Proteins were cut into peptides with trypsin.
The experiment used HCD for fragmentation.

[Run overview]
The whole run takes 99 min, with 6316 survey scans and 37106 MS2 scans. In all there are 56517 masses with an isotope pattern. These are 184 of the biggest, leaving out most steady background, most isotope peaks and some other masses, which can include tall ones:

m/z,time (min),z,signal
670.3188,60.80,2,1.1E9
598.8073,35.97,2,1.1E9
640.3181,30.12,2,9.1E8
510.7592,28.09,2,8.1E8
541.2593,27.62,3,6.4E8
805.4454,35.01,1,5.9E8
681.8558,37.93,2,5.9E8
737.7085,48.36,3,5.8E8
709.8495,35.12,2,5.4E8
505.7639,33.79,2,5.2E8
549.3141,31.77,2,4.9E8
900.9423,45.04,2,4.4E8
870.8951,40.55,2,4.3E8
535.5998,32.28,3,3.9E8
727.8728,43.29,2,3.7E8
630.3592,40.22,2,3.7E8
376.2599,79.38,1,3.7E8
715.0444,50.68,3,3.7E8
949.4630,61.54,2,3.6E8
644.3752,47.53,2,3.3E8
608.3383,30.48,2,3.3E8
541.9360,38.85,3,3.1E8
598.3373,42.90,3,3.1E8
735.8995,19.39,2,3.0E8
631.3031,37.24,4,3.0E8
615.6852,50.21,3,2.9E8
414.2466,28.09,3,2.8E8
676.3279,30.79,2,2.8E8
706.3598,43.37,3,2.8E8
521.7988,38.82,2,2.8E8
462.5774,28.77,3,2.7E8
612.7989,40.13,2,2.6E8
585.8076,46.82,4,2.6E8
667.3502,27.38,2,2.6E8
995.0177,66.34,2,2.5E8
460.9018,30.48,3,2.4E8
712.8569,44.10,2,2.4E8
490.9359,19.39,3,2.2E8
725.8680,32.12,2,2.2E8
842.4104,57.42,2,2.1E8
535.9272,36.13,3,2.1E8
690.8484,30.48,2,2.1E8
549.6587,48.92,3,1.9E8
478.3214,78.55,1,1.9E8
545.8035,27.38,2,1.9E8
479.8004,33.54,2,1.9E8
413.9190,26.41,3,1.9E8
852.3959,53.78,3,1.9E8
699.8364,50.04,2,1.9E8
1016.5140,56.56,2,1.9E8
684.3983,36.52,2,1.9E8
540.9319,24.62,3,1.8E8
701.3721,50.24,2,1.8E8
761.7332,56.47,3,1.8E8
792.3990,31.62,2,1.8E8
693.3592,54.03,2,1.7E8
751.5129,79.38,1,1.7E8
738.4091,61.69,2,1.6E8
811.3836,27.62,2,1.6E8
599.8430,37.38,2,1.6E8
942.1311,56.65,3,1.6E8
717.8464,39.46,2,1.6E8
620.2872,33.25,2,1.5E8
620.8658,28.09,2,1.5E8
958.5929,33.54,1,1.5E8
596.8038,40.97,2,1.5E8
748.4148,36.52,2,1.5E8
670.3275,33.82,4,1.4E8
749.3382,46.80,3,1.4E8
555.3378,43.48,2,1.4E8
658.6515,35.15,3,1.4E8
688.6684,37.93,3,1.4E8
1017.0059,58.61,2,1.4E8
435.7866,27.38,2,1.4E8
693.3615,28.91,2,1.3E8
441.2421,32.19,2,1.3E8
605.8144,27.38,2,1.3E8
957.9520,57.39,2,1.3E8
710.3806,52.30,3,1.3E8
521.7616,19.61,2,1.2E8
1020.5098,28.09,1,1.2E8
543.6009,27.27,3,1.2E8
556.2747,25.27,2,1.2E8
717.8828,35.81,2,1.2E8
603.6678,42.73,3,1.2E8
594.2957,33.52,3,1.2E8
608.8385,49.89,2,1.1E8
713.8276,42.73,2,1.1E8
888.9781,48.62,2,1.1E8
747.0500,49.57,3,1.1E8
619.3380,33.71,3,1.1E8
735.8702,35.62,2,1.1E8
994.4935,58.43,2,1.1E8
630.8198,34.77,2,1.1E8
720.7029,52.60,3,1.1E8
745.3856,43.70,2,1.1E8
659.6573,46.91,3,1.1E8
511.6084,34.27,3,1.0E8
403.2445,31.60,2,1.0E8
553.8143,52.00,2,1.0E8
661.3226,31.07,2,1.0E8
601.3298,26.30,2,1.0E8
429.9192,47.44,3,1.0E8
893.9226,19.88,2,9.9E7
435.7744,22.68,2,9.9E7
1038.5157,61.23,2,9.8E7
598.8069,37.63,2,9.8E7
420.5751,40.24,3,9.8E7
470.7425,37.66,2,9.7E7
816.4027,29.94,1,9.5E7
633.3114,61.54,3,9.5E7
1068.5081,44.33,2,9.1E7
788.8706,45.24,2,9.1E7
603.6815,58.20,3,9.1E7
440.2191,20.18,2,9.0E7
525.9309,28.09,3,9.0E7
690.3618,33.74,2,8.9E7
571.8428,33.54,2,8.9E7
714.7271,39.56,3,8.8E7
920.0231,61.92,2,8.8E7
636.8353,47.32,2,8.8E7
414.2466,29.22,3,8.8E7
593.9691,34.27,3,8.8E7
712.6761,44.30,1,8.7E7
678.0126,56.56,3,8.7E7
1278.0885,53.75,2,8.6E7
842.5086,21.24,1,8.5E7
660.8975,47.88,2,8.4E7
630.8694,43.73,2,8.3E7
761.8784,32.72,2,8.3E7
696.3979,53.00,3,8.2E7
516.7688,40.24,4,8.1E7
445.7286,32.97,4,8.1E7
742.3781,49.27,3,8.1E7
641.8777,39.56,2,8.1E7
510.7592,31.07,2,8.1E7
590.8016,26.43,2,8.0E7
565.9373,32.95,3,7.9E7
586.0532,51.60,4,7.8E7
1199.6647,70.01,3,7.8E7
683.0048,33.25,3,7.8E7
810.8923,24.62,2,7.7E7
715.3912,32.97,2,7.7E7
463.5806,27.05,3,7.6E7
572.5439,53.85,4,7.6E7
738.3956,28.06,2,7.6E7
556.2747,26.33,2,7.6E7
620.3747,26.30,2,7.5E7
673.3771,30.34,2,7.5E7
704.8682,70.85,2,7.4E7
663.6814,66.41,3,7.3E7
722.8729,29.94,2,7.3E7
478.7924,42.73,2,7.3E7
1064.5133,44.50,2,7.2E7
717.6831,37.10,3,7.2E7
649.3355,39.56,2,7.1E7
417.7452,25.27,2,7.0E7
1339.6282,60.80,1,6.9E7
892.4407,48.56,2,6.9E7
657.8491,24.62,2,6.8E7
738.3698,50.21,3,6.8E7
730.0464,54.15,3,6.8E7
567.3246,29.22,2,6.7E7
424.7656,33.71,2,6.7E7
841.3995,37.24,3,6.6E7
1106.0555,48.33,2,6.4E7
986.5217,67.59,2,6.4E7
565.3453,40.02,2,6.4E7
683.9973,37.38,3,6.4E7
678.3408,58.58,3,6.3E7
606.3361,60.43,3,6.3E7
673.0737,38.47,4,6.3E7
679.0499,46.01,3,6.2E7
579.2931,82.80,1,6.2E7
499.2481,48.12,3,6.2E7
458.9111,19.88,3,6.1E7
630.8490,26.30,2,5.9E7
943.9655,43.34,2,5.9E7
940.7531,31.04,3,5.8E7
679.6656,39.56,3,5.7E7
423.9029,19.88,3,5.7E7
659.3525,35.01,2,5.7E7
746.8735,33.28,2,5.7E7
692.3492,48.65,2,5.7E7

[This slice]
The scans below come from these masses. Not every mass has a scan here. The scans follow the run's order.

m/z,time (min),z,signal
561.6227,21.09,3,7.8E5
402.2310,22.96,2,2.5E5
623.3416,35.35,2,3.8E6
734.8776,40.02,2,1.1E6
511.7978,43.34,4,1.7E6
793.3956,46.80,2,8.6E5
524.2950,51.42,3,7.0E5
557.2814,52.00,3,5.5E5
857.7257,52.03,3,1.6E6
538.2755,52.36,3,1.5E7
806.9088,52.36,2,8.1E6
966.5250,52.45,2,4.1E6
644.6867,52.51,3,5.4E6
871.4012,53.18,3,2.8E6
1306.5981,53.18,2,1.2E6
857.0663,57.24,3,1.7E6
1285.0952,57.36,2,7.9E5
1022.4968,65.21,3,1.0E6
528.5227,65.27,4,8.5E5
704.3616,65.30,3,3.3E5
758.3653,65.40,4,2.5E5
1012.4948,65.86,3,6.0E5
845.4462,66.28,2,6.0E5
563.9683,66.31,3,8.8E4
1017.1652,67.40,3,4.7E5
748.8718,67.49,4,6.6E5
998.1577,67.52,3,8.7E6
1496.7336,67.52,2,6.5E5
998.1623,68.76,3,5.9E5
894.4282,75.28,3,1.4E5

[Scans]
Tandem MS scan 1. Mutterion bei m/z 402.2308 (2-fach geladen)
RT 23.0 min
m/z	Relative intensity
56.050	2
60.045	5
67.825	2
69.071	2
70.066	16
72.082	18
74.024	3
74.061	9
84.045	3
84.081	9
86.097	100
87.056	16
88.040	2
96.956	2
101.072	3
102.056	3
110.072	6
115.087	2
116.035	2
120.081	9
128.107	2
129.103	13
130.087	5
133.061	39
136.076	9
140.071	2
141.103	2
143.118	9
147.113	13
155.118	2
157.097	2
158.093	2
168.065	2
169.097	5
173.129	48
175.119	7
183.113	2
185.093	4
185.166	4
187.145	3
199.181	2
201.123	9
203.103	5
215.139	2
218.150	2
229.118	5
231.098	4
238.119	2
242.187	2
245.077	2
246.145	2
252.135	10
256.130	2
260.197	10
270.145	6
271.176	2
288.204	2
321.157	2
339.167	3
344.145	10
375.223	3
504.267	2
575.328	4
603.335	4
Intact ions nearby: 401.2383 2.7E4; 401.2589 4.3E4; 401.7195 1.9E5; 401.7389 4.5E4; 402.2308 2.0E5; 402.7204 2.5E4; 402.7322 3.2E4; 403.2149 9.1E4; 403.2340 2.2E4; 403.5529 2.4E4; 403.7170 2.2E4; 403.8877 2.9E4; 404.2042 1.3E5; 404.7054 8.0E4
Top hit: no confident match

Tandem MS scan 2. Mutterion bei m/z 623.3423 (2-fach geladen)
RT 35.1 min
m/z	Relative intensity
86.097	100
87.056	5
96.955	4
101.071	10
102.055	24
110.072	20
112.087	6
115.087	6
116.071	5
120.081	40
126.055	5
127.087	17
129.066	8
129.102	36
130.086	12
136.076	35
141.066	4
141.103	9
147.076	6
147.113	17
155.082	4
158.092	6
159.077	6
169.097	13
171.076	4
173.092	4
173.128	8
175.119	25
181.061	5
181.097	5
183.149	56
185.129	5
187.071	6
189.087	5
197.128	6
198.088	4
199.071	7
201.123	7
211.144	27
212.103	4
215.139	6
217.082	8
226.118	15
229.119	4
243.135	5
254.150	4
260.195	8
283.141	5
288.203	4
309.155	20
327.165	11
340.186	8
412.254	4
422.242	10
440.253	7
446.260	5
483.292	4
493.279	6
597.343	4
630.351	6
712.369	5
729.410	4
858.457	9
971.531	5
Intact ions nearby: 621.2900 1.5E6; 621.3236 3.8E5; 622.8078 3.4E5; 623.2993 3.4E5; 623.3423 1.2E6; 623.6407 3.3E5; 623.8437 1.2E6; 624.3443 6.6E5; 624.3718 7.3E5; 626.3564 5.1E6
Top hit: LPIEVTM[+15.9949]GELK 90%
What each peak is:
| m/z | ion |
|---|---|
| 147.113 | y(1) |
| 260.195 | y(2) |
| 446.260 | y(4) |
| 211.144 | b(2) |
| 129.102 | y(1)-H2O |
| 130.086 | y(1)-NH3 |
| 729.410 | y(7)-CH4SO |
| 858.457 | y(8)-CH4SO |
| 183.149 | a(2) |
| 340.186 | int PIE |
| 86.097 | immonium L/I |
| 102.055 | immonium E |

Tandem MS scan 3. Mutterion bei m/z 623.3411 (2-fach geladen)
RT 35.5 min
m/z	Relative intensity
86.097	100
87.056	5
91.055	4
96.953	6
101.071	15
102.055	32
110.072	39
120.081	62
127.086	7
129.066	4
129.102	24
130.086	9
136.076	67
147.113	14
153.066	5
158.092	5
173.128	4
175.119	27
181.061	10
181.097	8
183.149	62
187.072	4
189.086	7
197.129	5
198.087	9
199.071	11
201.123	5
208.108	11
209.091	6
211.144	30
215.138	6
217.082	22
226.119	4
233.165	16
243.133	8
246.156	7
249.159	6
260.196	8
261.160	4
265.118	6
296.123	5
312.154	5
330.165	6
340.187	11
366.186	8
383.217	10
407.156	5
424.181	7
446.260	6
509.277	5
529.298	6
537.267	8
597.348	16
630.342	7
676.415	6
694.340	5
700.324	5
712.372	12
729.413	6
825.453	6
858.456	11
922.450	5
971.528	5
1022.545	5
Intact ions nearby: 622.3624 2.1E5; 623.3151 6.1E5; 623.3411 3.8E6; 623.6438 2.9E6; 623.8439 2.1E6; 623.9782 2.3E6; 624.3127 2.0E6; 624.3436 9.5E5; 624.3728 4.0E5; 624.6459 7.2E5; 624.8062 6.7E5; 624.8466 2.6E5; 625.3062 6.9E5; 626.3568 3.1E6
The same precursor as scan 2 and at about the same time. Shared peaks include that scan's b(2), y(1), y(2) and y(4).
Top hit: LPIEVTM[+15.9949]GELK 99%
What each peak is:
| m/z | ion |
|---|---|
| 147.113 | y(1) |
| 260.196 | y(2) |
| 446.260 | y(4) |
| 694.340 | y(6) |
| 922.450 | y(8) |
| 211.144 | b(2) |
| 129.102 | y(1)-H2O |
| 130.086 | y(1)-NH3 |
| 529.298 | y(5)-CH4SO |
| 630.342 | y(6)-CH4SO |
| 729.413 | y(7)-CH4SO |
| 858.456 | y(8)-CH4SO |
| 183.149 | a(2) |
| 312.154 | int EVT-H2O |
| 330.165 | int EVT |
| 340.187 | int PIE |
| 86.097 | immonium L/I |
| 102.055 | immonium E |

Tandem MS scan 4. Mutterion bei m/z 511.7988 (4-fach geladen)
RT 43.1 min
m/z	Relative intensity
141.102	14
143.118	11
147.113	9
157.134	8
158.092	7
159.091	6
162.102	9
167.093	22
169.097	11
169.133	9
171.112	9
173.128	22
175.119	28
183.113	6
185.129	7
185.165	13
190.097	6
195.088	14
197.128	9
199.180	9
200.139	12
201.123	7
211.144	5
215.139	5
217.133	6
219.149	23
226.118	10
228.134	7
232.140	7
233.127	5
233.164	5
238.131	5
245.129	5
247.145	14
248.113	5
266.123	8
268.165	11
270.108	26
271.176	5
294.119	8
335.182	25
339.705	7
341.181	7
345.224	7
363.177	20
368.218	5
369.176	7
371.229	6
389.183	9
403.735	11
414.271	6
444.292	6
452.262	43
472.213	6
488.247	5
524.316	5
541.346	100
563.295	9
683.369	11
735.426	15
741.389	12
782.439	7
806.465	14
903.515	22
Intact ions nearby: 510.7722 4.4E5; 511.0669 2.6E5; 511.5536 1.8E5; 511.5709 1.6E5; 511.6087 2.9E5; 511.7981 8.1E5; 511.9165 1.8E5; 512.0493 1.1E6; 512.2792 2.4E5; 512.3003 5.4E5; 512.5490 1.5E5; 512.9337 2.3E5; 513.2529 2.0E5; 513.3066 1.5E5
Top hit: AKLTPGDVFVIPAGHPVAVR 99%
What each peak is:
| m/z | ion |
|---|---|
| 175.119 | y(1) |
| 345.224 | y(3) |
| 444.292 | y(4) |
| 541.346 | y(5) |
| 271.176 | y(5)++ |
| 339.705 | y(6)++ |
| 735.426 | y(7) |
| 368.218 | y(7)++ |
| 806.465 | y(8) |
| 403.735 | y(8)++ |
| 903.515 | y(9) |
| 452.262 | y(9)++ |
| 200.139 | b(2) |
| 414.271 | b(4) |
| 683.369 | b(7) |
| 782.439 | b(8) |
| 158.092 | y(1)-NH3 |
| 524.316 | y(5)-NH3 |
| 183.113 | b(2)-NH3 |
| 141.102 | int PA-CO |
| 143.118 | int VA-CO |
| 167.093 | int GH-CO |
| 169.097 | int PA |
| 169.133 | int PV-CO |
| 171.112 | int VA |
| 195.088 | int GH |
| 197.128 | int PV |
| 211.144 | int IP |
| 215.139 | int LT |
| 219.149 | int VF-CO |
| 226.118 | int PAG |
| 247.145 | int VF |
| 266.123 | int AGH |
| 268.165 | int PVA |
| 270.108 | int PGD |
| 363.177 | int PAGH |
| 369.176 | int PGDV |

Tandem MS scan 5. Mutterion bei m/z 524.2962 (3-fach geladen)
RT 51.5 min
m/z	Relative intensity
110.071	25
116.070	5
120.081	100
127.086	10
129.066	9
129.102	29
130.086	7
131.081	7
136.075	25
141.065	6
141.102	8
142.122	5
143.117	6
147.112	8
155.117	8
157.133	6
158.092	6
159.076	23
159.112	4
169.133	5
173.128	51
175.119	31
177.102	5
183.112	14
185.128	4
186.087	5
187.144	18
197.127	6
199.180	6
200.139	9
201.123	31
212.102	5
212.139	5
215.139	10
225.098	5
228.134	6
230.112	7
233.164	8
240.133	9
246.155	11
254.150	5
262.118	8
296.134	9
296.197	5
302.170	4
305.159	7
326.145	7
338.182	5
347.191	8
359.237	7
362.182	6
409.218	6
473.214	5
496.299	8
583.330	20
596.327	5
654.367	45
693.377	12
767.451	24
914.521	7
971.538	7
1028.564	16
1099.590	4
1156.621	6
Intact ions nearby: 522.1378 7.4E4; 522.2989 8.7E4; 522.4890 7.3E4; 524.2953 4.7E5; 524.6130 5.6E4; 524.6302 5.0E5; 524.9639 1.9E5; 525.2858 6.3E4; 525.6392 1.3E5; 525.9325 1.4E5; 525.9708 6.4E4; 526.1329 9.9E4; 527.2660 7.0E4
Top hit: ISITGAGGFIASHIAR 50%; or ISITGAGGFIASHLAR 50%
Leucine and isoleucine cannot be told apart here.
What each peak is for the leading candidate:
| m/z | ion |
|---|---|
| 175.119 | y(1) |
| 246.155 | y(2) |
| 359.237 | y(3) |
| 496.299 | y(4) |
| 583.330 | y(5) |
| 654.367 | y(6) |
| 767.451 | y(7) |
| 914.521 | y(8) |
| 971.538 | y(9) |
| 1028.564 | y(10) |
| 1099.590 | y(11) |
| 1156.621 | y(12) |
| 201.123 | b(2) |
| 158.092 | y(1)-NH3 |
| 183.112 | b(2)-H2O |
| 296.197 | b(3)-H2O |
| 173.128 | a(2) |
| 129.066 | int GA |
| 131.081 | int TG-CO |
| 141.065 | int TG-H2O |
| 157.133 | int IA-CO |
| 159.076 | int TG |
| 185.128 | int IA |
| 186.087 | int GAG |
| 187.144 | int IT-CO |
| 197.127 | int IT-H2O |
| 212.102 | int TGA-H2O |
| 215.139 | int IT |
| 225.098 | int SH |
| 230.112 | int TGA |
| 262.118 | int GGF |
| 296.134 | int ASH |
| 302.170 | int SIT |
| 338.182 | int SHI |
| 409.218 | int IASH |
| 110.071 | immonium H |
| 120.081 | immonium F |

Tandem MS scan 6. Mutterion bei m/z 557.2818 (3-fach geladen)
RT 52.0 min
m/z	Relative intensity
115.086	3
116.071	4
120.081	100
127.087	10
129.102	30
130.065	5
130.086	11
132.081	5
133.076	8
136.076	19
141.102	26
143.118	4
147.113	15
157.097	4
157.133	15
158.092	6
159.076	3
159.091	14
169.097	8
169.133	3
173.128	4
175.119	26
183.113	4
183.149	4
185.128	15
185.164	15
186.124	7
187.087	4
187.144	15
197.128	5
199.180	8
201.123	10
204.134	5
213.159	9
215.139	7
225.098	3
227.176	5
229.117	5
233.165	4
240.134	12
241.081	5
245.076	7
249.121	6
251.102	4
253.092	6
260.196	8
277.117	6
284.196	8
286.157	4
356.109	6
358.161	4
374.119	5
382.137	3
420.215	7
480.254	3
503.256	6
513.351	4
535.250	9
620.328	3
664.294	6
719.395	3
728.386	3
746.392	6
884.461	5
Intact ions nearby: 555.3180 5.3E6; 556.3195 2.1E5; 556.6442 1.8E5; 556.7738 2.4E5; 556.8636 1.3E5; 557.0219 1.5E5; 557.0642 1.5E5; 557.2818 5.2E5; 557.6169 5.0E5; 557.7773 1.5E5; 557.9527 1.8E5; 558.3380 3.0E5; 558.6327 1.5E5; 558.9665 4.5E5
Top hit: K[+57.0215]AYDELFEEDLLK 45%; or [+57.0215]-KAYDELFEEDLLK 30%; or other 25%
The fragments leave the site open.
What each peak is for the leading candidate:
| m/z | ion |
|---|---|
| 147.113 | y(1) |
| 260.196 | y(2) |
| 187.144 | y(3)++ |
| 746.392 | y(6) |
| 535.250 | b(4) |
| 664.294 | b(5) |
| 129.102 | y(1)-H2O |
| 130.086 | y(1)-NH3 |
| 728.386 | y(6)-H2O |
| 240.134 | b(2)-NH3 |
| 120.081 | b(2)-H2O++ |
| 356.109 | int EED-H2O |
| 358.161 | int DEL |
| 374.119 | int EED |
| 136.076 | immonium Y |

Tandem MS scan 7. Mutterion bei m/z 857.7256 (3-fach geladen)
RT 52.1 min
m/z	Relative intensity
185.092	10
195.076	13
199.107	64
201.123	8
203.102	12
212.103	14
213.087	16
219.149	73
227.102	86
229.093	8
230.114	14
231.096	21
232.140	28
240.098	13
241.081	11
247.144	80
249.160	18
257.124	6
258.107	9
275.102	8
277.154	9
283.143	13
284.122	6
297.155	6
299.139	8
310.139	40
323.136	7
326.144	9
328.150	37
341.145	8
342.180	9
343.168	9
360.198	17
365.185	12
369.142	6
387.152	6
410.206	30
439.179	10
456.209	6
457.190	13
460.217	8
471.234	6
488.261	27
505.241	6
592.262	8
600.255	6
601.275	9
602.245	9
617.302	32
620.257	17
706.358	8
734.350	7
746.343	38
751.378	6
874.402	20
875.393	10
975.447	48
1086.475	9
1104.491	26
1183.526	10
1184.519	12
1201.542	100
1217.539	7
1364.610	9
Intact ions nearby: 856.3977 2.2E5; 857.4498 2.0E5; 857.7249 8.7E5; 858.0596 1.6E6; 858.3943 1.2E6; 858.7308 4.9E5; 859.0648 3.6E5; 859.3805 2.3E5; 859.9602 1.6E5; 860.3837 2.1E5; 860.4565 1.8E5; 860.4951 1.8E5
Top hit: VFYLGGNP[+15.9949]ETEFPETQEEQQGR 60%; or other 40%
What each peak is:
| m/z | ion |
|---|---|
| 232.140 | y(2) |
| 360.198 | y(3) |
| 488.261 | y(4) |
| 617.302 | y(5) |
| 746.343 | y(6) |
| 874.402 | y(7) |
| 975.447 | y(8) |
| 1104.491 | y(9) |
| 1201.542 | y(10) |
| 601.275 | y(10)++ |
| 247.144 | b(2) |
| 410.206 | b(3) |
| 751.378 | b(7) |
| 343.168 | y(3)-NH3 |
| 471.234 | y(4)-NH3 |
| 1086.475 | y(9)-H2O |
| 1183.526 | y(10)-H2O |
| 1184.519 | y(10)-NH3 |
| 734.350 | b(7)-NH3 |
| 219.149 | a(2) |
| 199.107 | int PE-CO |
| 203.102 | int ET-CO |
| 212.103 | int TQ-H2O |
| 213.087 | int ET-H2O |
| 227.102 | int PE |
| 229.093 | int GGN |
| 230.114 | int TQ |
| 231.096 | int ET |
| 240.098 | int QE-H2O |
| 249.160 | int YL-CO |
| 257.124 | int QQ |
| 258.107 | int QE |
| 277.154 | int YL |
| 310.139 | int PET-H2O |
| 328.150 | int PET |
| 369.142 | int QEE-H2O |
| 387.152 | int QEE |
| 456.209 | int PETQ |
| 620.257 | int P[+15.9949]ETEF |

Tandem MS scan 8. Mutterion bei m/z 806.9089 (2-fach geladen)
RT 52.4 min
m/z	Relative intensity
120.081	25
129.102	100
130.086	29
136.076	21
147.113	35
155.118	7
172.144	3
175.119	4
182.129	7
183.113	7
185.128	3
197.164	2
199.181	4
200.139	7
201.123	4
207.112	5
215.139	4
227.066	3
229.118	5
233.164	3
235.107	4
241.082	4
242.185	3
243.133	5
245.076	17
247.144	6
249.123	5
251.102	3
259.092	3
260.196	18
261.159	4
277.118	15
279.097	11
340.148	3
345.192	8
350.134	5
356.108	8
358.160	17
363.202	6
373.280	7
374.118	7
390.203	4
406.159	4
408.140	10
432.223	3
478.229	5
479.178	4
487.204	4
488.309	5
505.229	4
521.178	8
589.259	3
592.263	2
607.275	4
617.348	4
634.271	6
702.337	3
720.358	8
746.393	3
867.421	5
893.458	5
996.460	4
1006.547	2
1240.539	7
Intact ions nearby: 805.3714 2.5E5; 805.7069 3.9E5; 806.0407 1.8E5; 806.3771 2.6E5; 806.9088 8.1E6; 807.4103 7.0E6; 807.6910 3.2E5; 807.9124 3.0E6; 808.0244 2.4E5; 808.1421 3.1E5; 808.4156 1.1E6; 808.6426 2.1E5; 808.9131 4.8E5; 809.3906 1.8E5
Top hit: KAYDELFEEDLLK 99%
What each peak is:
| m/z | ion |
|---|---|
| 147.113 | y(1) |
| 260.196 | y(2) |
| 373.280 | y(3) |
| 488.309 | y(4) |
| 617.348 | y(5) |
| 746.393 | y(6) |
| 893.458 | y(7) |
| 1006.547 | y(8) |
| 200.139 | b(2) |
| 363.202 | b(3) |
| 478.229 | b(4) |
| 607.275 | b(5) |
| 720.358 | b(6) |
| 867.421 | b(7) |
| 996.460 | b(8) |
| 1240.539 | b(10) |
| 129.102 | y(1)-H2O |
| 130.086 | y(1)-NH3 |
| 242.185 | y(2)-H2O |
| 182.129 | b(2)-H2O |
| 183.113 | b(2)-NH3 |
| 345.192 | b(3)-H2O |
| 589.259 | b(5)-H2O |
| 702.337 | b(6)-H2O |
| 172.144 | a(2) |
| 201.123 | int DL-CO |
| 207.112 | int AY-CO |
| 215.139 | int EL-CO |
| 227.066 | int DE-H2O |
| 229.118 | int DL |
| 233.164 | int LF-CO |
| 235.107 | int AY |
| 241.082 | int EE-H2O |
| 243.133 | int EL |
| 245.076 | int DE |
| 249.123 | int FE-CO |
| 251.102 | int YD-CO |
| 259.092 | int EE |
| 261.159 | int LF |
| 277.118 | int FE |
| 279.097 | int YD |
| 340.148 | int DEL-H2O |
| 350.134 | int AYD |
| 356.108 | int EED-H2O |
| 358.160 | int DEL |
| 374.118 | int EED |
| 390.203 | int ELF |
| 406.159 | int FEE |
| 408.140 | int YDE |
| 479.178 | int AYDE |
| 487.204 | int EEDL |
| 505.229 | int DELF |
| 120.081 | immonium F |
| 136.076 | immonium Y |

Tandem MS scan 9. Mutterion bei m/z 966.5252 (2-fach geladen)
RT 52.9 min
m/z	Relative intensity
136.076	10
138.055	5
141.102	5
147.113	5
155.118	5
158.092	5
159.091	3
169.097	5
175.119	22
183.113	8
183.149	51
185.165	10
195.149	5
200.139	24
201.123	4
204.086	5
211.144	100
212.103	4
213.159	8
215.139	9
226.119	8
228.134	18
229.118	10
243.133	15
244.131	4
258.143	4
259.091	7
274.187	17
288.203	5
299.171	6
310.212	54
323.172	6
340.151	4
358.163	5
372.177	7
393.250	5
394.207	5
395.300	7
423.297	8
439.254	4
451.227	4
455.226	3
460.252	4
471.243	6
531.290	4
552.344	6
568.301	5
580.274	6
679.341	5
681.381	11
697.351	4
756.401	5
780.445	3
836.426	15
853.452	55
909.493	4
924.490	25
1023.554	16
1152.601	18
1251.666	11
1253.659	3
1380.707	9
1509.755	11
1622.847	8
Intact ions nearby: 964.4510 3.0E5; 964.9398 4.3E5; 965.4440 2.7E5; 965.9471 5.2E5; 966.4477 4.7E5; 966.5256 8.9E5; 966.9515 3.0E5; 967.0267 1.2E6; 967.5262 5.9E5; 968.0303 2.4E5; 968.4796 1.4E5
Top hit: PLVIEEVEVAPPQAGEVR 99%
What each peak is:
| m/z | ion |
|---|---|
| 175.119 | y(1) |
| 274.187 | y(2) |
| 460.252 | y(4) |
| 531.290 | y(5) |
| 756.401 | y(7) |
| 853.452 | y(8) |
| 924.490 | y(9) |
| 1023.554 | y(10) |
| 1152.601 | y(11) |
| 1251.666 | y(12) |
| 1380.707 | y(13) |
| 1509.755 | y(14) |
| 1622.847 | y(15) |
| 211.144 | b(2) |
| 310.212 | b(3) |
| 423.297 | b(4) |
| 552.344 | b(5) |
| 681.381 | b(6) |
| 780.445 | b(7) |
| 909.493 | b(8) |
| 158.092 | y(1)-NH3 |
| 836.426 | y(8)-NH3 |
| 183.149 | a(2) |
| 395.300 | a(4) |
| 141.102 | int AP-CO |
| 169.097 | int AP |
| 185.165 | int LV-CO |
| 201.123 | int EV-CO |
| 213.159 | int LV |
| 215.139 | int IE-CO |
| 226.119 | int PQ |
| 229.118 | int EV |
| 243.133 | int IE |
| 259.091 | int EE |
| 323.172 | int PPQ |
| 340.151 | int EEV-H2O |
| 358.163 | int EEV |
| 372.177 | int IEE |
| 394.207 | int APPQ |
| 451.227 | int PPQAG |
| 471.243 | int VIEE |
| 580.274 | int PPQAGE |

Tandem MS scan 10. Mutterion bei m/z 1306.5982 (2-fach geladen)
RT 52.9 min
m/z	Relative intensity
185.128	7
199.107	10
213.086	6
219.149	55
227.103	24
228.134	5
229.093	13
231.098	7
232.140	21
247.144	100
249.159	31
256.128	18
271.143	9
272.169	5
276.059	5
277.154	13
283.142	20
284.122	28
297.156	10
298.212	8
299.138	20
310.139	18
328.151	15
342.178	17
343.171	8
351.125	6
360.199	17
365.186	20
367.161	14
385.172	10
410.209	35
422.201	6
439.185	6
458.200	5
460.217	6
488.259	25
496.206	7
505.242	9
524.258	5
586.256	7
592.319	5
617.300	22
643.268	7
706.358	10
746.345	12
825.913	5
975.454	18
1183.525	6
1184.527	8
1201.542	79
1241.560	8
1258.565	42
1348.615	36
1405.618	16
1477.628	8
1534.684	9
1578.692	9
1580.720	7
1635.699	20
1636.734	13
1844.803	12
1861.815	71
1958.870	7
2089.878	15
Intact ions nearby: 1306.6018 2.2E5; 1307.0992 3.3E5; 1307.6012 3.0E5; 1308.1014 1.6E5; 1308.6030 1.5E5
Top hit: VFYLGGNPETE[+57.0215]FPETQEEQQGR 65%; or VFYLGGNPE[+57.0215]TEFPETQEEQQGR 5%; or other 30%
The fragments leave the site open.
What each peak is for the leading candidate:
| m/z | ion |
|---|---|
| 232.140 | y(2) |
| 360.199 | y(3) |
| 488.259 | y(4) |
| 617.300 | y(5) |
| 746.345 | y(6) |
| 975.454 | y(8) |
| 1201.542 | y(10) |
| 1348.615 | y(11) |
| 1534.684 | y(12) |
| 1635.699 | y(13) |
| 1861.815 | y(15) |
| 2089.878 | y(18) |
| 1183.525 | y(20)++ |
| 247.144 | b(2) |
| 410.209 | b(3) |
| 343.171 | y(3)-NH3 |
| 1184.527 | y(10)-NH3 |
| 1844.803 | y(15)-NH3 |
| 1958.870 | y(16)-NH3 |
| 219.149 | a(2) |
| 199.107 | int PE-CO |
| 213.086 | int ET-H2O |
| 227.103 | int PE |
| 228.134 | int LGG |
| 229.093 | int GGN |
| 231.098 | int ET |
| 249.159 | int YL-CO |
| 277.154 | int YL |
| 310.139 | int PET-H2O |
| 328.151 | int PET |
| 342.178 | int LGGN |

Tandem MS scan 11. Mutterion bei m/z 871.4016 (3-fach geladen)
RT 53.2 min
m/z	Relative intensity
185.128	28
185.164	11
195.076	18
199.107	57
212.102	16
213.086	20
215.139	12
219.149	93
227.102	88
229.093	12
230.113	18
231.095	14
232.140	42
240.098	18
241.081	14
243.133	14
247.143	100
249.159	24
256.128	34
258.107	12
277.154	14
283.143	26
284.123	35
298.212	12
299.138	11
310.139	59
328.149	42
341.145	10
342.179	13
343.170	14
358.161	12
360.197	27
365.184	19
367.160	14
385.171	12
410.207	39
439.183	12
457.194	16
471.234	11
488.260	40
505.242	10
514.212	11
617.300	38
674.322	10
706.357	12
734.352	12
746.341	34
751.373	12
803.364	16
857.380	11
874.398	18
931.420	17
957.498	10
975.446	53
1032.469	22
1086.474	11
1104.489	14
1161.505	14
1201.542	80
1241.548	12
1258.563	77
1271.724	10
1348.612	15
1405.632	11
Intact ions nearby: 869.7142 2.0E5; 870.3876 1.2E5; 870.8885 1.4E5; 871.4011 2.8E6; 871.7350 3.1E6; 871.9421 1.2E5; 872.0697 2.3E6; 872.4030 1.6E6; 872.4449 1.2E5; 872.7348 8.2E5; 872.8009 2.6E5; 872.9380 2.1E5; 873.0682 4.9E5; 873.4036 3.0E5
Top hit: VFYLGGNPETE[+57.0215]FPETQEEQQGR 30%; or VFYLGGNPE[+57.0215]TEFPETQEEQQGR 30%; or VFYLGGNPETEFPE[+57.0215]TQEEQQGR 10%; or other 30%
The fragments leave the site open.
What each peak is for the leading candidate:
| m/z | ion |
|---|---|
| 232.140 | y(2) |
| 360.197 | y(3) |
| 488.260 | y(4) |
| 617.300 | y(5) |
| 746.341 | y(6) |
| 874.398 | y(7) |
| 975.446 | y(8) |
| 1104.489 | y(9) |
| 1201.542 | y(10) |
| 1348.612 | y(11) |
| 931.420 | y(15)++ |
| 247.143 | b(2) |
| 410.207 | b(3) |
| 751.373 | b(7) |
| 343.170 | y(3)-NH3 |
| 471.234 | y(4)-NH3 |
| 857.380 | y(7)-NH3 |
| 1086.474 | y(9)-H2O |
| 734.352 | b(7)-NH3 |
| 219.149 | a(2) |
| 199.107 | int PE-CO |
| 212.102 | int NP |
| 213.086 | int ET-H2O |
| 227.102 | int PE |
| 229.093 | int GGN |
| 230.113 | int TQ |
| 231.095 | int ET |
| 240.098 | int QE-H2O |
| 249.159 | int YL-CO |
| 258.107 | int QE |
| 277.154 | int YL |
| 310.139 | int PET-H2O |
| 328.149 | int PET |
| 341.145 | int NPE |
| 342.179 | int LGGN |
| 514.212 | int PETE[+57.0215] |

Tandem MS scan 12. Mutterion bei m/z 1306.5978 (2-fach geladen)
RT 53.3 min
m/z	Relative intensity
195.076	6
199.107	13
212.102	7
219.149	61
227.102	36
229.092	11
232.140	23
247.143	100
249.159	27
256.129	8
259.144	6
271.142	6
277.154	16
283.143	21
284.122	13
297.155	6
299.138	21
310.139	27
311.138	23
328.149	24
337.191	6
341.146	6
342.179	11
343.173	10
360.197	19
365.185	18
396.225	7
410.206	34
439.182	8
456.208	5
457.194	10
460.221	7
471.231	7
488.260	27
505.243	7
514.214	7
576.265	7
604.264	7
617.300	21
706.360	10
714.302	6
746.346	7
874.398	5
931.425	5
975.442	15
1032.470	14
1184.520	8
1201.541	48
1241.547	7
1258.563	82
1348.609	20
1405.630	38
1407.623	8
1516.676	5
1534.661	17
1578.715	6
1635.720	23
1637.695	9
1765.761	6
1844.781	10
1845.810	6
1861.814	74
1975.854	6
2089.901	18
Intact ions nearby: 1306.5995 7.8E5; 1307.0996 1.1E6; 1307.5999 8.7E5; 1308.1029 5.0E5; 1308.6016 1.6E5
Top hit: VFYLGGNPETE[+57.0215]FPETQEEQQGR 35%; or VFYLGGNPETEFPE[+57.0215]TQEEQQGR 35%; or other 30%
The fragments leave the site open.
What each peak is for the leading candidate:
| m/z | ion |
|---|---|
| 232.140 | y(2) |
| 360.197 | y(3) |
| 488.260 | y(4) |
| 617.300 | y(5) |
| 746.346 | y(6) |
| 874.398 | y(7) |
| 975.442 | y(8) |
| 1201.541 | y(10) |
| 1348.609 | y(11) |
| 1534.661 | y(12) |
| 1635.720 | y(13) |
| 1861.814 | y(15) |
| 1975.854 | y(16) |
| 2089.901 | y(18) |
| 247.143 | b(2) |
| 410.206 | b(3) |
| 343.173 | y(3)-NH3 |
| 471.231 | y(4)-NH3 |
| 1184.520 | y(10)-NH3 |
| 1844.781 | y(15)-NH3 |
| 219.149 | a(2) |
| 199.107 | int PE-CO |
| 212.102 | int NP |
| 227.102 | int PE |
| 229.092 | int GGN |
| 249.159 | int YL-CO |
| 277.154 | int YL |
| 283.143 | int FY-CO |
| 310.139 | int PET-H2O |
| 311.138 | int FY |
| 328.149 | int PET |
| 341.146 | int NPE |
| 342.179 | int LGGN |
| 456.208 | int PETQ |
| 514.214 | int PETE[+57.0215] |

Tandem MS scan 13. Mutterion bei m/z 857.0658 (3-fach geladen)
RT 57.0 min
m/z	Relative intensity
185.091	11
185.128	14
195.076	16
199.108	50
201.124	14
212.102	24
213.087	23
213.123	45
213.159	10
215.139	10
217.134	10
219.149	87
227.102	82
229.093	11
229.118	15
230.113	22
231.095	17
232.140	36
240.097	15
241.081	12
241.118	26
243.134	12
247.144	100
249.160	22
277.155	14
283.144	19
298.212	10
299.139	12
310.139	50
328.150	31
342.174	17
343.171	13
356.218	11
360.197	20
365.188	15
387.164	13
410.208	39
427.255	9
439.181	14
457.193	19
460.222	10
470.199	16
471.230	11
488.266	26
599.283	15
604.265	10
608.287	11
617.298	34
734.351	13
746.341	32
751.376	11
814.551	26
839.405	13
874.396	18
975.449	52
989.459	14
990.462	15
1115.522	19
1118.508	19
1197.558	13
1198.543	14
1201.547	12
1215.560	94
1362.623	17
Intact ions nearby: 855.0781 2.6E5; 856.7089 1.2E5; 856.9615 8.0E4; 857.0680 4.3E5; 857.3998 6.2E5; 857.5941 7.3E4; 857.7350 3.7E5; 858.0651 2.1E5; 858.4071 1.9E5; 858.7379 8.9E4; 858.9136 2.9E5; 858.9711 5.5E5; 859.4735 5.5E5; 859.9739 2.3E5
Top hit: VFYLGGNPETEFPE[+14.0157]TQEEQQGR 90%
What each peak is:
| m/z | ion |
|---|---|
| 232.140 | y(2) |
| 360.197 | y(3) |
| 617.298 | y(5) |
| 746.341 | y(6) |
| 874.396 | y(7) |
| 975.449 | y(8) |
| 1118.508 | y(9) |
| 1215.560 | y(10) |
| 608.287 | y(10)++ |
| 1362.623 | y(11) |
| 247.144 | b(2) |
| 410.208 | b(3) |
| 751.376 | b(7) |
| 343.171 | y(3)-NH3 |
| 471.230 | y(4)-NH3 |
| 599.283 | y(5)-H2O |
| 1197.558 | y(10)-H2O |
| 1198.543 | y(10)-NH3 |
| 734.351 | b(7)-NH3 |
| 219.149 | a(2) |
| 199.108 | int PE-CO |
| 212.102 | int NP |
| 213.123 | int PE[+14.0157]-CO |
| 227.102 | int PE |
| 229.093 | int GGN |
| 230.113 | int TQ |
| 241.118 | int PE[+14.0157] |
| 249.160 | int YL-CO |
| 277.155 | int YL |
| 310.139 | int PET-H2O |
| 328.150 | int PET |
| 342.174 | int LGGN |
| 457.193 | int PETE |
| 604.265 | int PETEF |

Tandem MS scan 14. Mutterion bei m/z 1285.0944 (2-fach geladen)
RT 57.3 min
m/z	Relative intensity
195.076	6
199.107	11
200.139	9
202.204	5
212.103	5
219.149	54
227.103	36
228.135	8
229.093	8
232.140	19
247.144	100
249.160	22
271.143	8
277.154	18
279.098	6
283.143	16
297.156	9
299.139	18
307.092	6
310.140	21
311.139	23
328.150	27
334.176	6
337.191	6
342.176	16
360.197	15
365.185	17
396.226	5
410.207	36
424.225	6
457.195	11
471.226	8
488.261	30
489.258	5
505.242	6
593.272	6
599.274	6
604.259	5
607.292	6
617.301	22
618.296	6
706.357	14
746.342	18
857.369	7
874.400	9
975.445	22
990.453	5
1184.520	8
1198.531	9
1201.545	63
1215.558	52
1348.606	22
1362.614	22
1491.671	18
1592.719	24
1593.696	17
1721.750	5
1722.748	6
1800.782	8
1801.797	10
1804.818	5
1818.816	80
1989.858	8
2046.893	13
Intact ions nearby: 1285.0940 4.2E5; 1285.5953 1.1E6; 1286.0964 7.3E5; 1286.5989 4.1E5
Same neutral mass as scan 13, in a different charge state and at about the same time. A modification may sit on another residue here, which would move the fragments between the two sites. The peaks in common include that scan's b(2), b(3), y(2), y(3), y(5), y(6), y(7) and y(8).
Top hit: VFYLGGNPETE[+14.0157]FPETQEEQQGR 55%; or VFYLGGNPETEFPE[+14.0157]TQEEQQGR 35%
The fragments leave the site open.
What each peak is for the leading candidate:
| m/z | ion |
|---|---|
| 232.140 | y(2) |
| 360.197 | y(3) |
| 488.261 | y(4) |
| 617.301 | y(5) |
| 746.342 | y(6) |
| 874.400 | y(7) |
| 975.445 | y(8) |
| 1201.545 | y(10) |
| 1348.606 | y(11) |
| 1491.671 | y(12) |
| 1592.719 | y(13) |
| 1721.750 | y(14) |
| 1818.816 | y(15) |
| 1989.858 | y(17) |
| 2046.893 | y(18) |
| 247.144 | b(2) |
| 410.207 | b(3) |
| 471.226 | y(4)-NH3 |
| 857.369 | y(7)-NH3 |
| 1184.520 | y(10)-NH3 |
| 1800.782 | y(15)-H2O |
| 1801.797 | y(15)-NH3 |
| 219.149 | a(2) |
| 199.107 | int PE-CO |
| 212.103 | int NP |
| 227.103 | int PE |
| 228.135 | int LGG |
| 229.093 | int GGN |
| 249.160 | int YL-CO |
| 277.154 | int YL |
| 283.143 | int FY-CO |
| 310.140 | int PET-H2O |
| 311.139 | int FY |
| 328.150 | int PET |
| 334.176 | int YLG |
| 342.176 | int LGGN |
| 424.225 | int FYL |
| 1722.748 | y(14) iso1 |

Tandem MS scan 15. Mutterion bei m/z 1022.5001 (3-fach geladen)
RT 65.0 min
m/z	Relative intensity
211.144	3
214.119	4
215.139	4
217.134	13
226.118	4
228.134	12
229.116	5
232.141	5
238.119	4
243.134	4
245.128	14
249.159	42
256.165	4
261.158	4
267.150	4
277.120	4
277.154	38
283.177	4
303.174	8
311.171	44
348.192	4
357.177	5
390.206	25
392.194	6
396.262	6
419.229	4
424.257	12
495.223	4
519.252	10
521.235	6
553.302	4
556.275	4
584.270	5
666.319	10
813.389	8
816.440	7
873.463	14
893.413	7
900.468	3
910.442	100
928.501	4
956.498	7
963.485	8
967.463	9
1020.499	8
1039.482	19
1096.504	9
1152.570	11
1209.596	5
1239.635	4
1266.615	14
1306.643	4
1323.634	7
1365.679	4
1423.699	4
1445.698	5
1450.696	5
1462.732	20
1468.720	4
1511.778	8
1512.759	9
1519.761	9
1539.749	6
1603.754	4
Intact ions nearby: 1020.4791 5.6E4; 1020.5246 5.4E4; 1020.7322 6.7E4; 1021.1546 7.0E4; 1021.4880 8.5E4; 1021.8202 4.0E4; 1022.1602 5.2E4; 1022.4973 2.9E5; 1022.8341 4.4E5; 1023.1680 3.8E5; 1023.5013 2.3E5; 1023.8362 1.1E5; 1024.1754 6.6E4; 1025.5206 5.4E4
Top hit: LYIAAFH[+57.0215]M[+15.9949]PPSSGSAPVNLEPFFESAGR 65%; or other 35%
What each peak is:
| m/z | ion |
|---|---|
| 232.141 | y(2) |
| 303.174 | y(3) |
| 390.206 | y(4) |
| 519.252 | y(5) |
| 666.319 | y(6) |
| 813.389 | y(7) |
| 910.442 | y(8) |
| 1039.482 | y(9) |
| 1152.570 | y(10) |
| 1266.615 | y(11) |
| 1365.679 | y(12) |
| 1462.732 | y(13) |
| 277.154 | b(2) |
| 873.463 | b(7) |
| 1020.499 | b(8) |
| 1445.698 | b(13) |
| 1603.754 | b(15) |
| 893.413 | y(8)-NH3 |
| 956.498 | b(8)-CH4SO |
| 1468.720 | b(14)-CH4SO |
| 1539.749 | b(15)-CH4SO |
| 249.159 | a(2) |
| 214.119 | int VN |
| 215.139 | int LE-CO |
| 217.134 | int PF-CO |
| 228.134 | int NL |
| 243.134 | int LE |
| 245.128 | int PF |
| 256.165 | int IAA |
| 277.120 | int FE |
| 311.171 | int PVN |
| 348.192 | int YIA |
| 357.177 | int NLE |
| 392.194 | int PFF |
| 419.229 | int YIAA |
| 424.257 | int PVNL |
| 553.302 | int PVNLE |

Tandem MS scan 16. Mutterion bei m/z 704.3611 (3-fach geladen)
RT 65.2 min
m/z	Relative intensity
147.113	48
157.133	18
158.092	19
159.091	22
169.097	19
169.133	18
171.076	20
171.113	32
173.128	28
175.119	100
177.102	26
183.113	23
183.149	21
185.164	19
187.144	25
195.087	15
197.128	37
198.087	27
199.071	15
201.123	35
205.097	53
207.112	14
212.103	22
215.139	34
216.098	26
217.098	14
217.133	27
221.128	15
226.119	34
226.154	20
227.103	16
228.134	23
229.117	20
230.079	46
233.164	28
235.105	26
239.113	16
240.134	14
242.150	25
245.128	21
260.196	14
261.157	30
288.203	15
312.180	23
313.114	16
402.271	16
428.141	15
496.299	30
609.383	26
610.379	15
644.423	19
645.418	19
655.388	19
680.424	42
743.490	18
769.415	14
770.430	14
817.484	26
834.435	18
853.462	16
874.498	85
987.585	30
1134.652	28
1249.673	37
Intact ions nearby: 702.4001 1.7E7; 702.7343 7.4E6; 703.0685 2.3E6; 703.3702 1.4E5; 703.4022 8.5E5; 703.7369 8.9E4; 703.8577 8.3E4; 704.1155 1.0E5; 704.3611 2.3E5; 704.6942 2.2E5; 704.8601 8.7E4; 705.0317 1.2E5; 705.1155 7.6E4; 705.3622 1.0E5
Top hit: FGLDDNTVDFIGHALALHR 99%
What each peak is:
| m/z | ion |
|---|---|
| 175.119 | y(1) |
| 312.180 | y(2) |
| 496.299 | y(4) |
| 609.383 | y(5) |
| 680.424 | y(6) |
| 817.484 | y(7) |
| 874.498 | y(8) |
| 987.585 | y(9) |
| 1134.652 | y(10) |
| 1249.673 | y(11) |
| 205.097 | b(2) |
| 158.092 | y(1)-NH3 |
| 177.102 | a(2) |

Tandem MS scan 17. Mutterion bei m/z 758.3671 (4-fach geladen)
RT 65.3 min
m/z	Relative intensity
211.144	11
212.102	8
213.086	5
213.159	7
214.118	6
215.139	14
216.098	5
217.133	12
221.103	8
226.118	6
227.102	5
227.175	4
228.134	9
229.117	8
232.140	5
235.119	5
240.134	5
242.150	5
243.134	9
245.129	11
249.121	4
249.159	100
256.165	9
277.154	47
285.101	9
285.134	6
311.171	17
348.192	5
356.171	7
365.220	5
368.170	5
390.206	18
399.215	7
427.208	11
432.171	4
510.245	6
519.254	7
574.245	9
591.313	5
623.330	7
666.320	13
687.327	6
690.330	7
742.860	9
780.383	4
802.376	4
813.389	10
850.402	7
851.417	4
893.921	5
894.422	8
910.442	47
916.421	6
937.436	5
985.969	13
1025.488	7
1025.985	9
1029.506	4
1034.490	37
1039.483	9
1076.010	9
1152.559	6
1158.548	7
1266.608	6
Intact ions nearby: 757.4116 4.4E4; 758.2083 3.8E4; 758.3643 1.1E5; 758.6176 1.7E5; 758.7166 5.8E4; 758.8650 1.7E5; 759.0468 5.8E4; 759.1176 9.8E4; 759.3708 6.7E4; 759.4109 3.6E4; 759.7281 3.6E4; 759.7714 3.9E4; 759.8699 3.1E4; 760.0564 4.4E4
Top hit: no peptide assigned

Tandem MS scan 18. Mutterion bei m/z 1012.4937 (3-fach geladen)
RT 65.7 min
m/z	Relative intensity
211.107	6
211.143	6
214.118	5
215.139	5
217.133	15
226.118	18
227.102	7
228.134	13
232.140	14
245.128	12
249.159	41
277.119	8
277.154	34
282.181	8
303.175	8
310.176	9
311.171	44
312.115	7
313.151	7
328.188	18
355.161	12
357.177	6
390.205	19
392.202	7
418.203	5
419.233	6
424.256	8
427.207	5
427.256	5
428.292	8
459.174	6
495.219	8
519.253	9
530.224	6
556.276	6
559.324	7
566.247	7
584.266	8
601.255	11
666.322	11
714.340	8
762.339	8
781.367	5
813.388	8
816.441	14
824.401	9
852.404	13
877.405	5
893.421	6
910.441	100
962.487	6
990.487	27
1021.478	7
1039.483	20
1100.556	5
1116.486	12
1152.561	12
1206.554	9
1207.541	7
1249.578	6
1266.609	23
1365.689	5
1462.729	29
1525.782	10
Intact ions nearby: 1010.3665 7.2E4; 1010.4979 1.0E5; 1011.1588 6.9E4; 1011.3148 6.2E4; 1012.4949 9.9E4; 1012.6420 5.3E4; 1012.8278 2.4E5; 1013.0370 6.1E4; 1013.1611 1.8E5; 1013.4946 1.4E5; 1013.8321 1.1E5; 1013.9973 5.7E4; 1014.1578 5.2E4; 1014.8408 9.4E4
Top hit: none found

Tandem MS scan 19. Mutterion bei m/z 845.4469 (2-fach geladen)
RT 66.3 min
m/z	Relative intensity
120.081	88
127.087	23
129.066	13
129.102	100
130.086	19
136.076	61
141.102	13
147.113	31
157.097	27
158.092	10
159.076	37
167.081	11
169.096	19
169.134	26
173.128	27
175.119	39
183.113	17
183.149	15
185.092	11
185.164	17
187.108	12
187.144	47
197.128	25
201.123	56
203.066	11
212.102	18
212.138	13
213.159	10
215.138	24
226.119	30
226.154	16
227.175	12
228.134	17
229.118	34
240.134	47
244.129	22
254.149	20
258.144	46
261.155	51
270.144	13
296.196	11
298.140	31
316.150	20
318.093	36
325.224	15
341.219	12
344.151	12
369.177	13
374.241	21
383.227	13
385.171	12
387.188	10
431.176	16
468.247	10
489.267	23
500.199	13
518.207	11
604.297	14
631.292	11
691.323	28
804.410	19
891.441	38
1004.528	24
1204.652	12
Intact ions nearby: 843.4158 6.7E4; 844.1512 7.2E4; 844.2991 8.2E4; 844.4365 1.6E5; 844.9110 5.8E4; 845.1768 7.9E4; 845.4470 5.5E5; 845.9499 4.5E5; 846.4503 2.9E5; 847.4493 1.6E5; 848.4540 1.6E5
Top hit: VGTLDSLLSLSDDLNK 99%
What each peak is:
| m/z | ion |
|---|---|
| 147.113 | y(1) |
| 261.155 | y(2) |
| 374.241 | y(3) |
| 489.267 | y(4) |
| 604.297 | y(5) |
| 691.323 | y(6) |
| 804.410 | y(7) |
| 891.441 | y(8) |
| 1004.528 | y(9) |
| 1204.652 | y(11) |
| 157.097 | b(2) |
| 258.144 | b(3) |
| 130.086 | y(1)-NH3 |
| 244.129 | y(2)-NH3 |
| 240.134 | b(3)-H2O |
| 468.247 | b(5)-H2O |
| 129.102 | a(2) |
| 298.140 | int LDS-H2O |
| 316.150 | int LDS |
| 318.093 | int SDD |
| 387.188 | int GTLD |
| 431.176 | int LSDD |

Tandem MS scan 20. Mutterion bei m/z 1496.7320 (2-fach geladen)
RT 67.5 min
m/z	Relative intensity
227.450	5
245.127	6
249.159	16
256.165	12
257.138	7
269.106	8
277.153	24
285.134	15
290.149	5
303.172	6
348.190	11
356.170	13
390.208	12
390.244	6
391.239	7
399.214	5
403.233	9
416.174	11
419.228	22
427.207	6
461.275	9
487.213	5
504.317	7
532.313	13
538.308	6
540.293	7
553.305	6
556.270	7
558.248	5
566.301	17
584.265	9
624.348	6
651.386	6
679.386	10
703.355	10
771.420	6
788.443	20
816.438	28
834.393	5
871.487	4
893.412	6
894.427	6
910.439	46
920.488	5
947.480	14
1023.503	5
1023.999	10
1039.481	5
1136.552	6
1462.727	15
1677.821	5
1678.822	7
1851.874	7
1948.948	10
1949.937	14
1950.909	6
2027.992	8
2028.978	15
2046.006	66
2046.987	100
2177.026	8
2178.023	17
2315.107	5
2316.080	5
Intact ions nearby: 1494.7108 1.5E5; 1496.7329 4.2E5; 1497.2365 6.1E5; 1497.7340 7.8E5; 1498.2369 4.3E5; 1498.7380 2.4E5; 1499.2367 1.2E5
Top hit: LYIAAFHMPPSSGSAPVNLEPFFESAGR 99%
What each peak is:
| m/z | ion |
|---|---|
| 390.208 | y(4) |
| 910.439 | y(8) |
| 1039.481 | y(9) |
| 1462.727 | y(13) |
| 1677.821 | y(16) |
| 1851.874 | y(18) |
| 1948.948 | y(19) |
| 2046.006 | y(20) |
| 1023.503 | y(20)++ |
| 2177.026 | y(21) |
| 277.153 | b(2) |
| 461.275 | b(4) |
| 532.313 | b(5) |
| 679.386 | b(6) |
| 816.438 | b(7) |
| 947.480 | b(8) |
| 893.412 | y(8)-NH3 |
| 2027.992 | y(20)-H2O |
| 2028.978 | y(20)-NH3 |
| 249.159 | a(2) |
| 504.317 | a(5) |
| 651.386 | a(6) |
| 788.443 | a(7) |
| 245.127 | int PF |
| 256.165 | int IAA |
| 257.138 | int FH-CO |
| 269.106 | int HM |
| 285.134 | int FH |
| 290.149 | int AAF |
| 348.190 | int YIA |
| 356.170 | int AFH |
| 403.233 | int IAAF |
| 416.174 | int FHM |
| 419.228 | int YIAA |
| 427.207 | int AAFH |
| 487.213 | int AFHM |
| 1023.999 | y(20)++ iso1 |
| 1678.822 | y(16) iso1 |
| 1949.937 | y(19) iso1 |
| 2178.023 | y(21) iso1 |

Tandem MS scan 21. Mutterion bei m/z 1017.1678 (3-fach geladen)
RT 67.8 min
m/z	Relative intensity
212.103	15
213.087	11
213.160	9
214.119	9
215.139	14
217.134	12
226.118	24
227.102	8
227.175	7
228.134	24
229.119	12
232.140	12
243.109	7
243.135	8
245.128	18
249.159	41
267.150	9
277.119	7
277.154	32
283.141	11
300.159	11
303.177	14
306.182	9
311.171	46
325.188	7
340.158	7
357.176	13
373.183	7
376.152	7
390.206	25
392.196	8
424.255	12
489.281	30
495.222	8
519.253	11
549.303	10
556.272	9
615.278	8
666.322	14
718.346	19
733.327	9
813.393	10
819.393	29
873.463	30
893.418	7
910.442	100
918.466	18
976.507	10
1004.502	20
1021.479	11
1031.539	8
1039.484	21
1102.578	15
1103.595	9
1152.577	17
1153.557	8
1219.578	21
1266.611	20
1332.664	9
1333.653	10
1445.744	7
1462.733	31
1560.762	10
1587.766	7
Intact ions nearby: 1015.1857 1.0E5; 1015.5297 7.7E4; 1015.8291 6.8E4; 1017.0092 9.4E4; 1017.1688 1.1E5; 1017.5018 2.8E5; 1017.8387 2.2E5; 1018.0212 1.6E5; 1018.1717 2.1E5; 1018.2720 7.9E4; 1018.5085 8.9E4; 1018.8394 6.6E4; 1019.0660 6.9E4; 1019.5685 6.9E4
Top hit: LYIAAFH[+57.0215]MPPSSGSAPVNLEPFFESAGR 35%; or other 65%
What each peak is:
| m/z | ion |
|---|---|
| 232.140 | y(2) |
| 303.177 | y(3) |
| 390.206 | y(4) |
| 519.253 | y(5) |
| 666.322 | y(6) |
| 813.393 | y(7) |
| 910.442 | y(8) |
| 1039.484 | y(9) |
| 1152.577 | y(10) |
| 1266.611 | y(11) |
| 1462.733 | y(13) |
| 277.154 | b(2) |
| 873.463 | b(7) |
| 1004.502 | b(8) |
| 1587.766 | b(15) |
| 373.183 | y(4)-NH3 |
| 893.418 | y(8)-NH3 |
| 1021.479 | y(9)-H2O |
| 249.159 | a(2) |
| 976.507 | a(8) |
| 214.119 | int VN |
| 215.139 | int LE-CO |
| 217.134 | int PF-CO |
| 227.102 | int EP |
| 228.134 | int NL |
| 243.135 | int LE |
| 245.128 | int PF |
| 277.119 | int FE |
| 311.171 | int PVN |
| 357.176 | int NLE |
| 392.196 | int PFF |
| 424.255 | int PVNL |

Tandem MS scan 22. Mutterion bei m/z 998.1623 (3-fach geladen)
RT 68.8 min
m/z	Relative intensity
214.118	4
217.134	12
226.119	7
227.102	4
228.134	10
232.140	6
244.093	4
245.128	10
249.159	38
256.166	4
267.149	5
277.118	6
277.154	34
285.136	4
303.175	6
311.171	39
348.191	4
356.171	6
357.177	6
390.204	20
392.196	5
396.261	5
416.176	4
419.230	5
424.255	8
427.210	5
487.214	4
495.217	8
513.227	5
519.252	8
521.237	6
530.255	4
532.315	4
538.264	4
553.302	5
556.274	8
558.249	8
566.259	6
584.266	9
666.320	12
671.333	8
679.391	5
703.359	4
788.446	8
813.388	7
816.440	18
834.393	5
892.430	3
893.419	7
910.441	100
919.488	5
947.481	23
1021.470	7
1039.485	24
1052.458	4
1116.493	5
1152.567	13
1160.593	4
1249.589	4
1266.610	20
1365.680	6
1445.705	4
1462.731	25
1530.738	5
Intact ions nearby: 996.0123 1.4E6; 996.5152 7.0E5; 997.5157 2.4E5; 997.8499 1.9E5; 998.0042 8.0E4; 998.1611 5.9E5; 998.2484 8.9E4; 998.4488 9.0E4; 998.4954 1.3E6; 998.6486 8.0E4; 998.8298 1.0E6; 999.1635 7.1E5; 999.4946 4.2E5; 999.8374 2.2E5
The same neutral mass as scan 20, in a different charge state. Shared peaks include scan 20's b(2), b(5), b(7), b(8), y(8), y(9) and y(13).
Top hit: LYIAAFHMPPSSGSAPVNLEPFFESAGR 98%
What each peak is:
| m/z | ion |
|---|---|
| 232.140 | y(2) |
| 303.175 | y(3) |
| 519.252 | y(5) |
| 666.320 | y(6) |
| 813.388 | y(7) |
| 910.441 | y(8) |
| 1039.485 | y(9) |
| 1152.567 | y(10) |
| 1266.610 | y(11) |
| 1365.680 | y(12) |
| 1462.731 | y(13) |
| 277.154 | b(2) |
| 532.315 | b(5) |
| 816.440 | b(7) |
| 947.481 | b(8) |
| 1530.738 | b(15) |
| 892.430 | y(8)-H2O |
| 893.419 | y(8)-NH3 |
| 1021.470 | y(9)-H2O |
| 1249.589 | y(11)-NH3 |
| 1445.705 | y(13)-NH3 |
| 249.159 | a(2) |
| 788.446 | a(7) |
| 919.488 | a(8) |
| 214.118 | int VN |
| 217.134 | int PF-CO |
| 227.102 | int EP |
| 228.134 | int NL |
| 245.128 | int PF |
| 256.166 | int IAA |
| 277.118 | int FE |
| 285.136 | int FH |
| 311.171 | int PVN |
| 348.191 | int YIA |
| 356.171 | int AFH |
| 357.177 | int NLE |
| 392.196 | int PFF |
| 416.176 | int FHM |
| 419.230 | int YIAA |
| 424.255 | int PVNL |
| 427.210 | int AAFH |
| 487.214 | int AFHM |
| 513.227 | int FHMP |
| 521.237 | int EPFF |

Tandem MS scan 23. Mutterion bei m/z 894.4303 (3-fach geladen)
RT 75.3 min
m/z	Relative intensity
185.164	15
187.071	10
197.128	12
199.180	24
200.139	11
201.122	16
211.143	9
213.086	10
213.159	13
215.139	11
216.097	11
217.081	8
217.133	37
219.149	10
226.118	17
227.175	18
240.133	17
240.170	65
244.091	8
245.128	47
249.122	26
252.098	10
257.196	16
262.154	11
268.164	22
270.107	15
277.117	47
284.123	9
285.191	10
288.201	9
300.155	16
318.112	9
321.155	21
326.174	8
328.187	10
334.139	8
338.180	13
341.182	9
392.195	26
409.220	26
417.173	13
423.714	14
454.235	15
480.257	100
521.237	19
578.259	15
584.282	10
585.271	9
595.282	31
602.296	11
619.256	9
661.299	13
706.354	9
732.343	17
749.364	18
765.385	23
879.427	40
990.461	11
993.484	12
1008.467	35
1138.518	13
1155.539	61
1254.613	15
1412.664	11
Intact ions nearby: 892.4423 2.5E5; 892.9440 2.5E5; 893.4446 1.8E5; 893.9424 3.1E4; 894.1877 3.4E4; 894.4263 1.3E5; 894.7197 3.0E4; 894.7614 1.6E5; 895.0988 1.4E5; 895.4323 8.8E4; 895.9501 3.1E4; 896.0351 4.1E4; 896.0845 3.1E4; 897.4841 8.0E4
Top hit: K[+43.0058]IADMFPFFEGTVFENGIDAAYR 60%; or [+43.0058]-KIADMFPFFEGTVFENGIDAAYR 30%
The fragments leave the site open.
What each peak is for the leading candidate:
| m/z | ion |
|---|---|
| 338.180 | y(2) |
| 409.220 | y(3) |
| 480.257 | y(4) |
| 595.282 | y(5) |
| 765.385 | y(7) |
| 879.427 | y(8) |
| 1008.467 | y(9) |
| 1155.539 | y(10) |
| 1254.613 | y(11) |
| 1412.664 | y(13) |
| 285.191 | b(2) |
| 602.296 | b(5) |
| 749.364 | b(6) |
| 423.714 | b(7)++ |
| 993.484 | b(8) |
| 321.155 | y(2)-NH3 |
| 392.195 | y(3)-NH3 |
| 578.259 | y(5)-NH3 |
| 990.461 | y(9)-H2O |
| 1138.518 | y(10)-NH3 |
| 268.164 | b(2)-NH3 |
| 454.235 | b(4)-NH3 |
| 584.282 | b(5)-H2O |
| 585.271 | b(5)-NH3 |
| 732.343 | b(6)-NH3 |
| 257.196 | a(2) |
| 187.071 | int AD |
| 201.122 | int TV |
| 216.097 | int EN-CO |
| 217.133 | int FP-CO |
| 244.091 | int EN |
| 245.128 | int FP |
| 249.122 | int FE-CO |
| 277.117 | int FE |
| 300.155 | int IAD |
| 318.112 | int ADM |
| 334.139 | int FEG |
| 521.237 | int PFFE |

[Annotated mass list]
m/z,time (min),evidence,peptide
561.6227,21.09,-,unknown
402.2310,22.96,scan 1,unknown
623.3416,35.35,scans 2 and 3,LPIEVTM[+15.9949]GELK
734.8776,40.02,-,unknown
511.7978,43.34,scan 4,AKLTPGDVFVIPAGHPVAVR
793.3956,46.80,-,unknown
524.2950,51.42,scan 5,ISITGAGGFIASHIAR (I or L uncertain)
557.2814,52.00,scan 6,K[+57.0215]AYDELFEEDLLK (only a guess)
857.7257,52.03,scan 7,VFYLGGNP[+15.9949]ETEFPETQEEQQGR (uncertain)
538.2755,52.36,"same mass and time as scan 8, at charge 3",KAYDELFEEDLLK
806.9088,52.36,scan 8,KAYDELFEEDLLK
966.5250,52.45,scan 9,PLVIEEVEVAPPQAGEVR
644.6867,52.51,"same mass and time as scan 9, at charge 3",PLVIEEVEVAPPQAGEVR
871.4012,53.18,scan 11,VFYLGGNPETE[+57.0215]FPETQEEQQGR (only a guess)
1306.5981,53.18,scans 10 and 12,VFYLGGNPETE[+57.0215]FPETQEEQQGR (uncertain)
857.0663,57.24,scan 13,VFYLGGNPETEFPE[+14.0157]TQEEQQGR
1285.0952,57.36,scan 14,VFYLGGNPETE[+14.0157]FPETQEEQQGR (site uncertain)
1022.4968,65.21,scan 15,LYIAAFH[+57.0215]M[+15.9949]PPSSGSAPVNLEPFFESAGR (uncertain)
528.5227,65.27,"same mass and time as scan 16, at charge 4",FGLDDNTVDFIGHALALHR
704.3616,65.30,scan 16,FGLDDNTVDFIGHALALHR
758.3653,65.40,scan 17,unknown
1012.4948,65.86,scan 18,unknown
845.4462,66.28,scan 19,VGTLDSLLSLSDDLNK
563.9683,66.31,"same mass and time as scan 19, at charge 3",VGTLDSLLSLSDDLNK
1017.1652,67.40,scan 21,LYIAAFH[+57.0215]MPPSSGSAPVNLEPFFESAGR (only a guess)
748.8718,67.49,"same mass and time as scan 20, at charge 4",LYIAAFHMPPSSGSAPVNLEPFFESAGR
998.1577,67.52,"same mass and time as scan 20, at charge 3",LYIAAFHMPPSSGSAPVNLEPFFESAGR
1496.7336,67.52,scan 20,LYIAAFHMPPSSGSAPVNLEPFFESAGR
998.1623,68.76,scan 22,LYIAAFHMPPSSGSAPVNLEPFFESAGR
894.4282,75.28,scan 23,K[+43.0058]IADMFPFFEGTVFENGIDAAYR (site uncertain)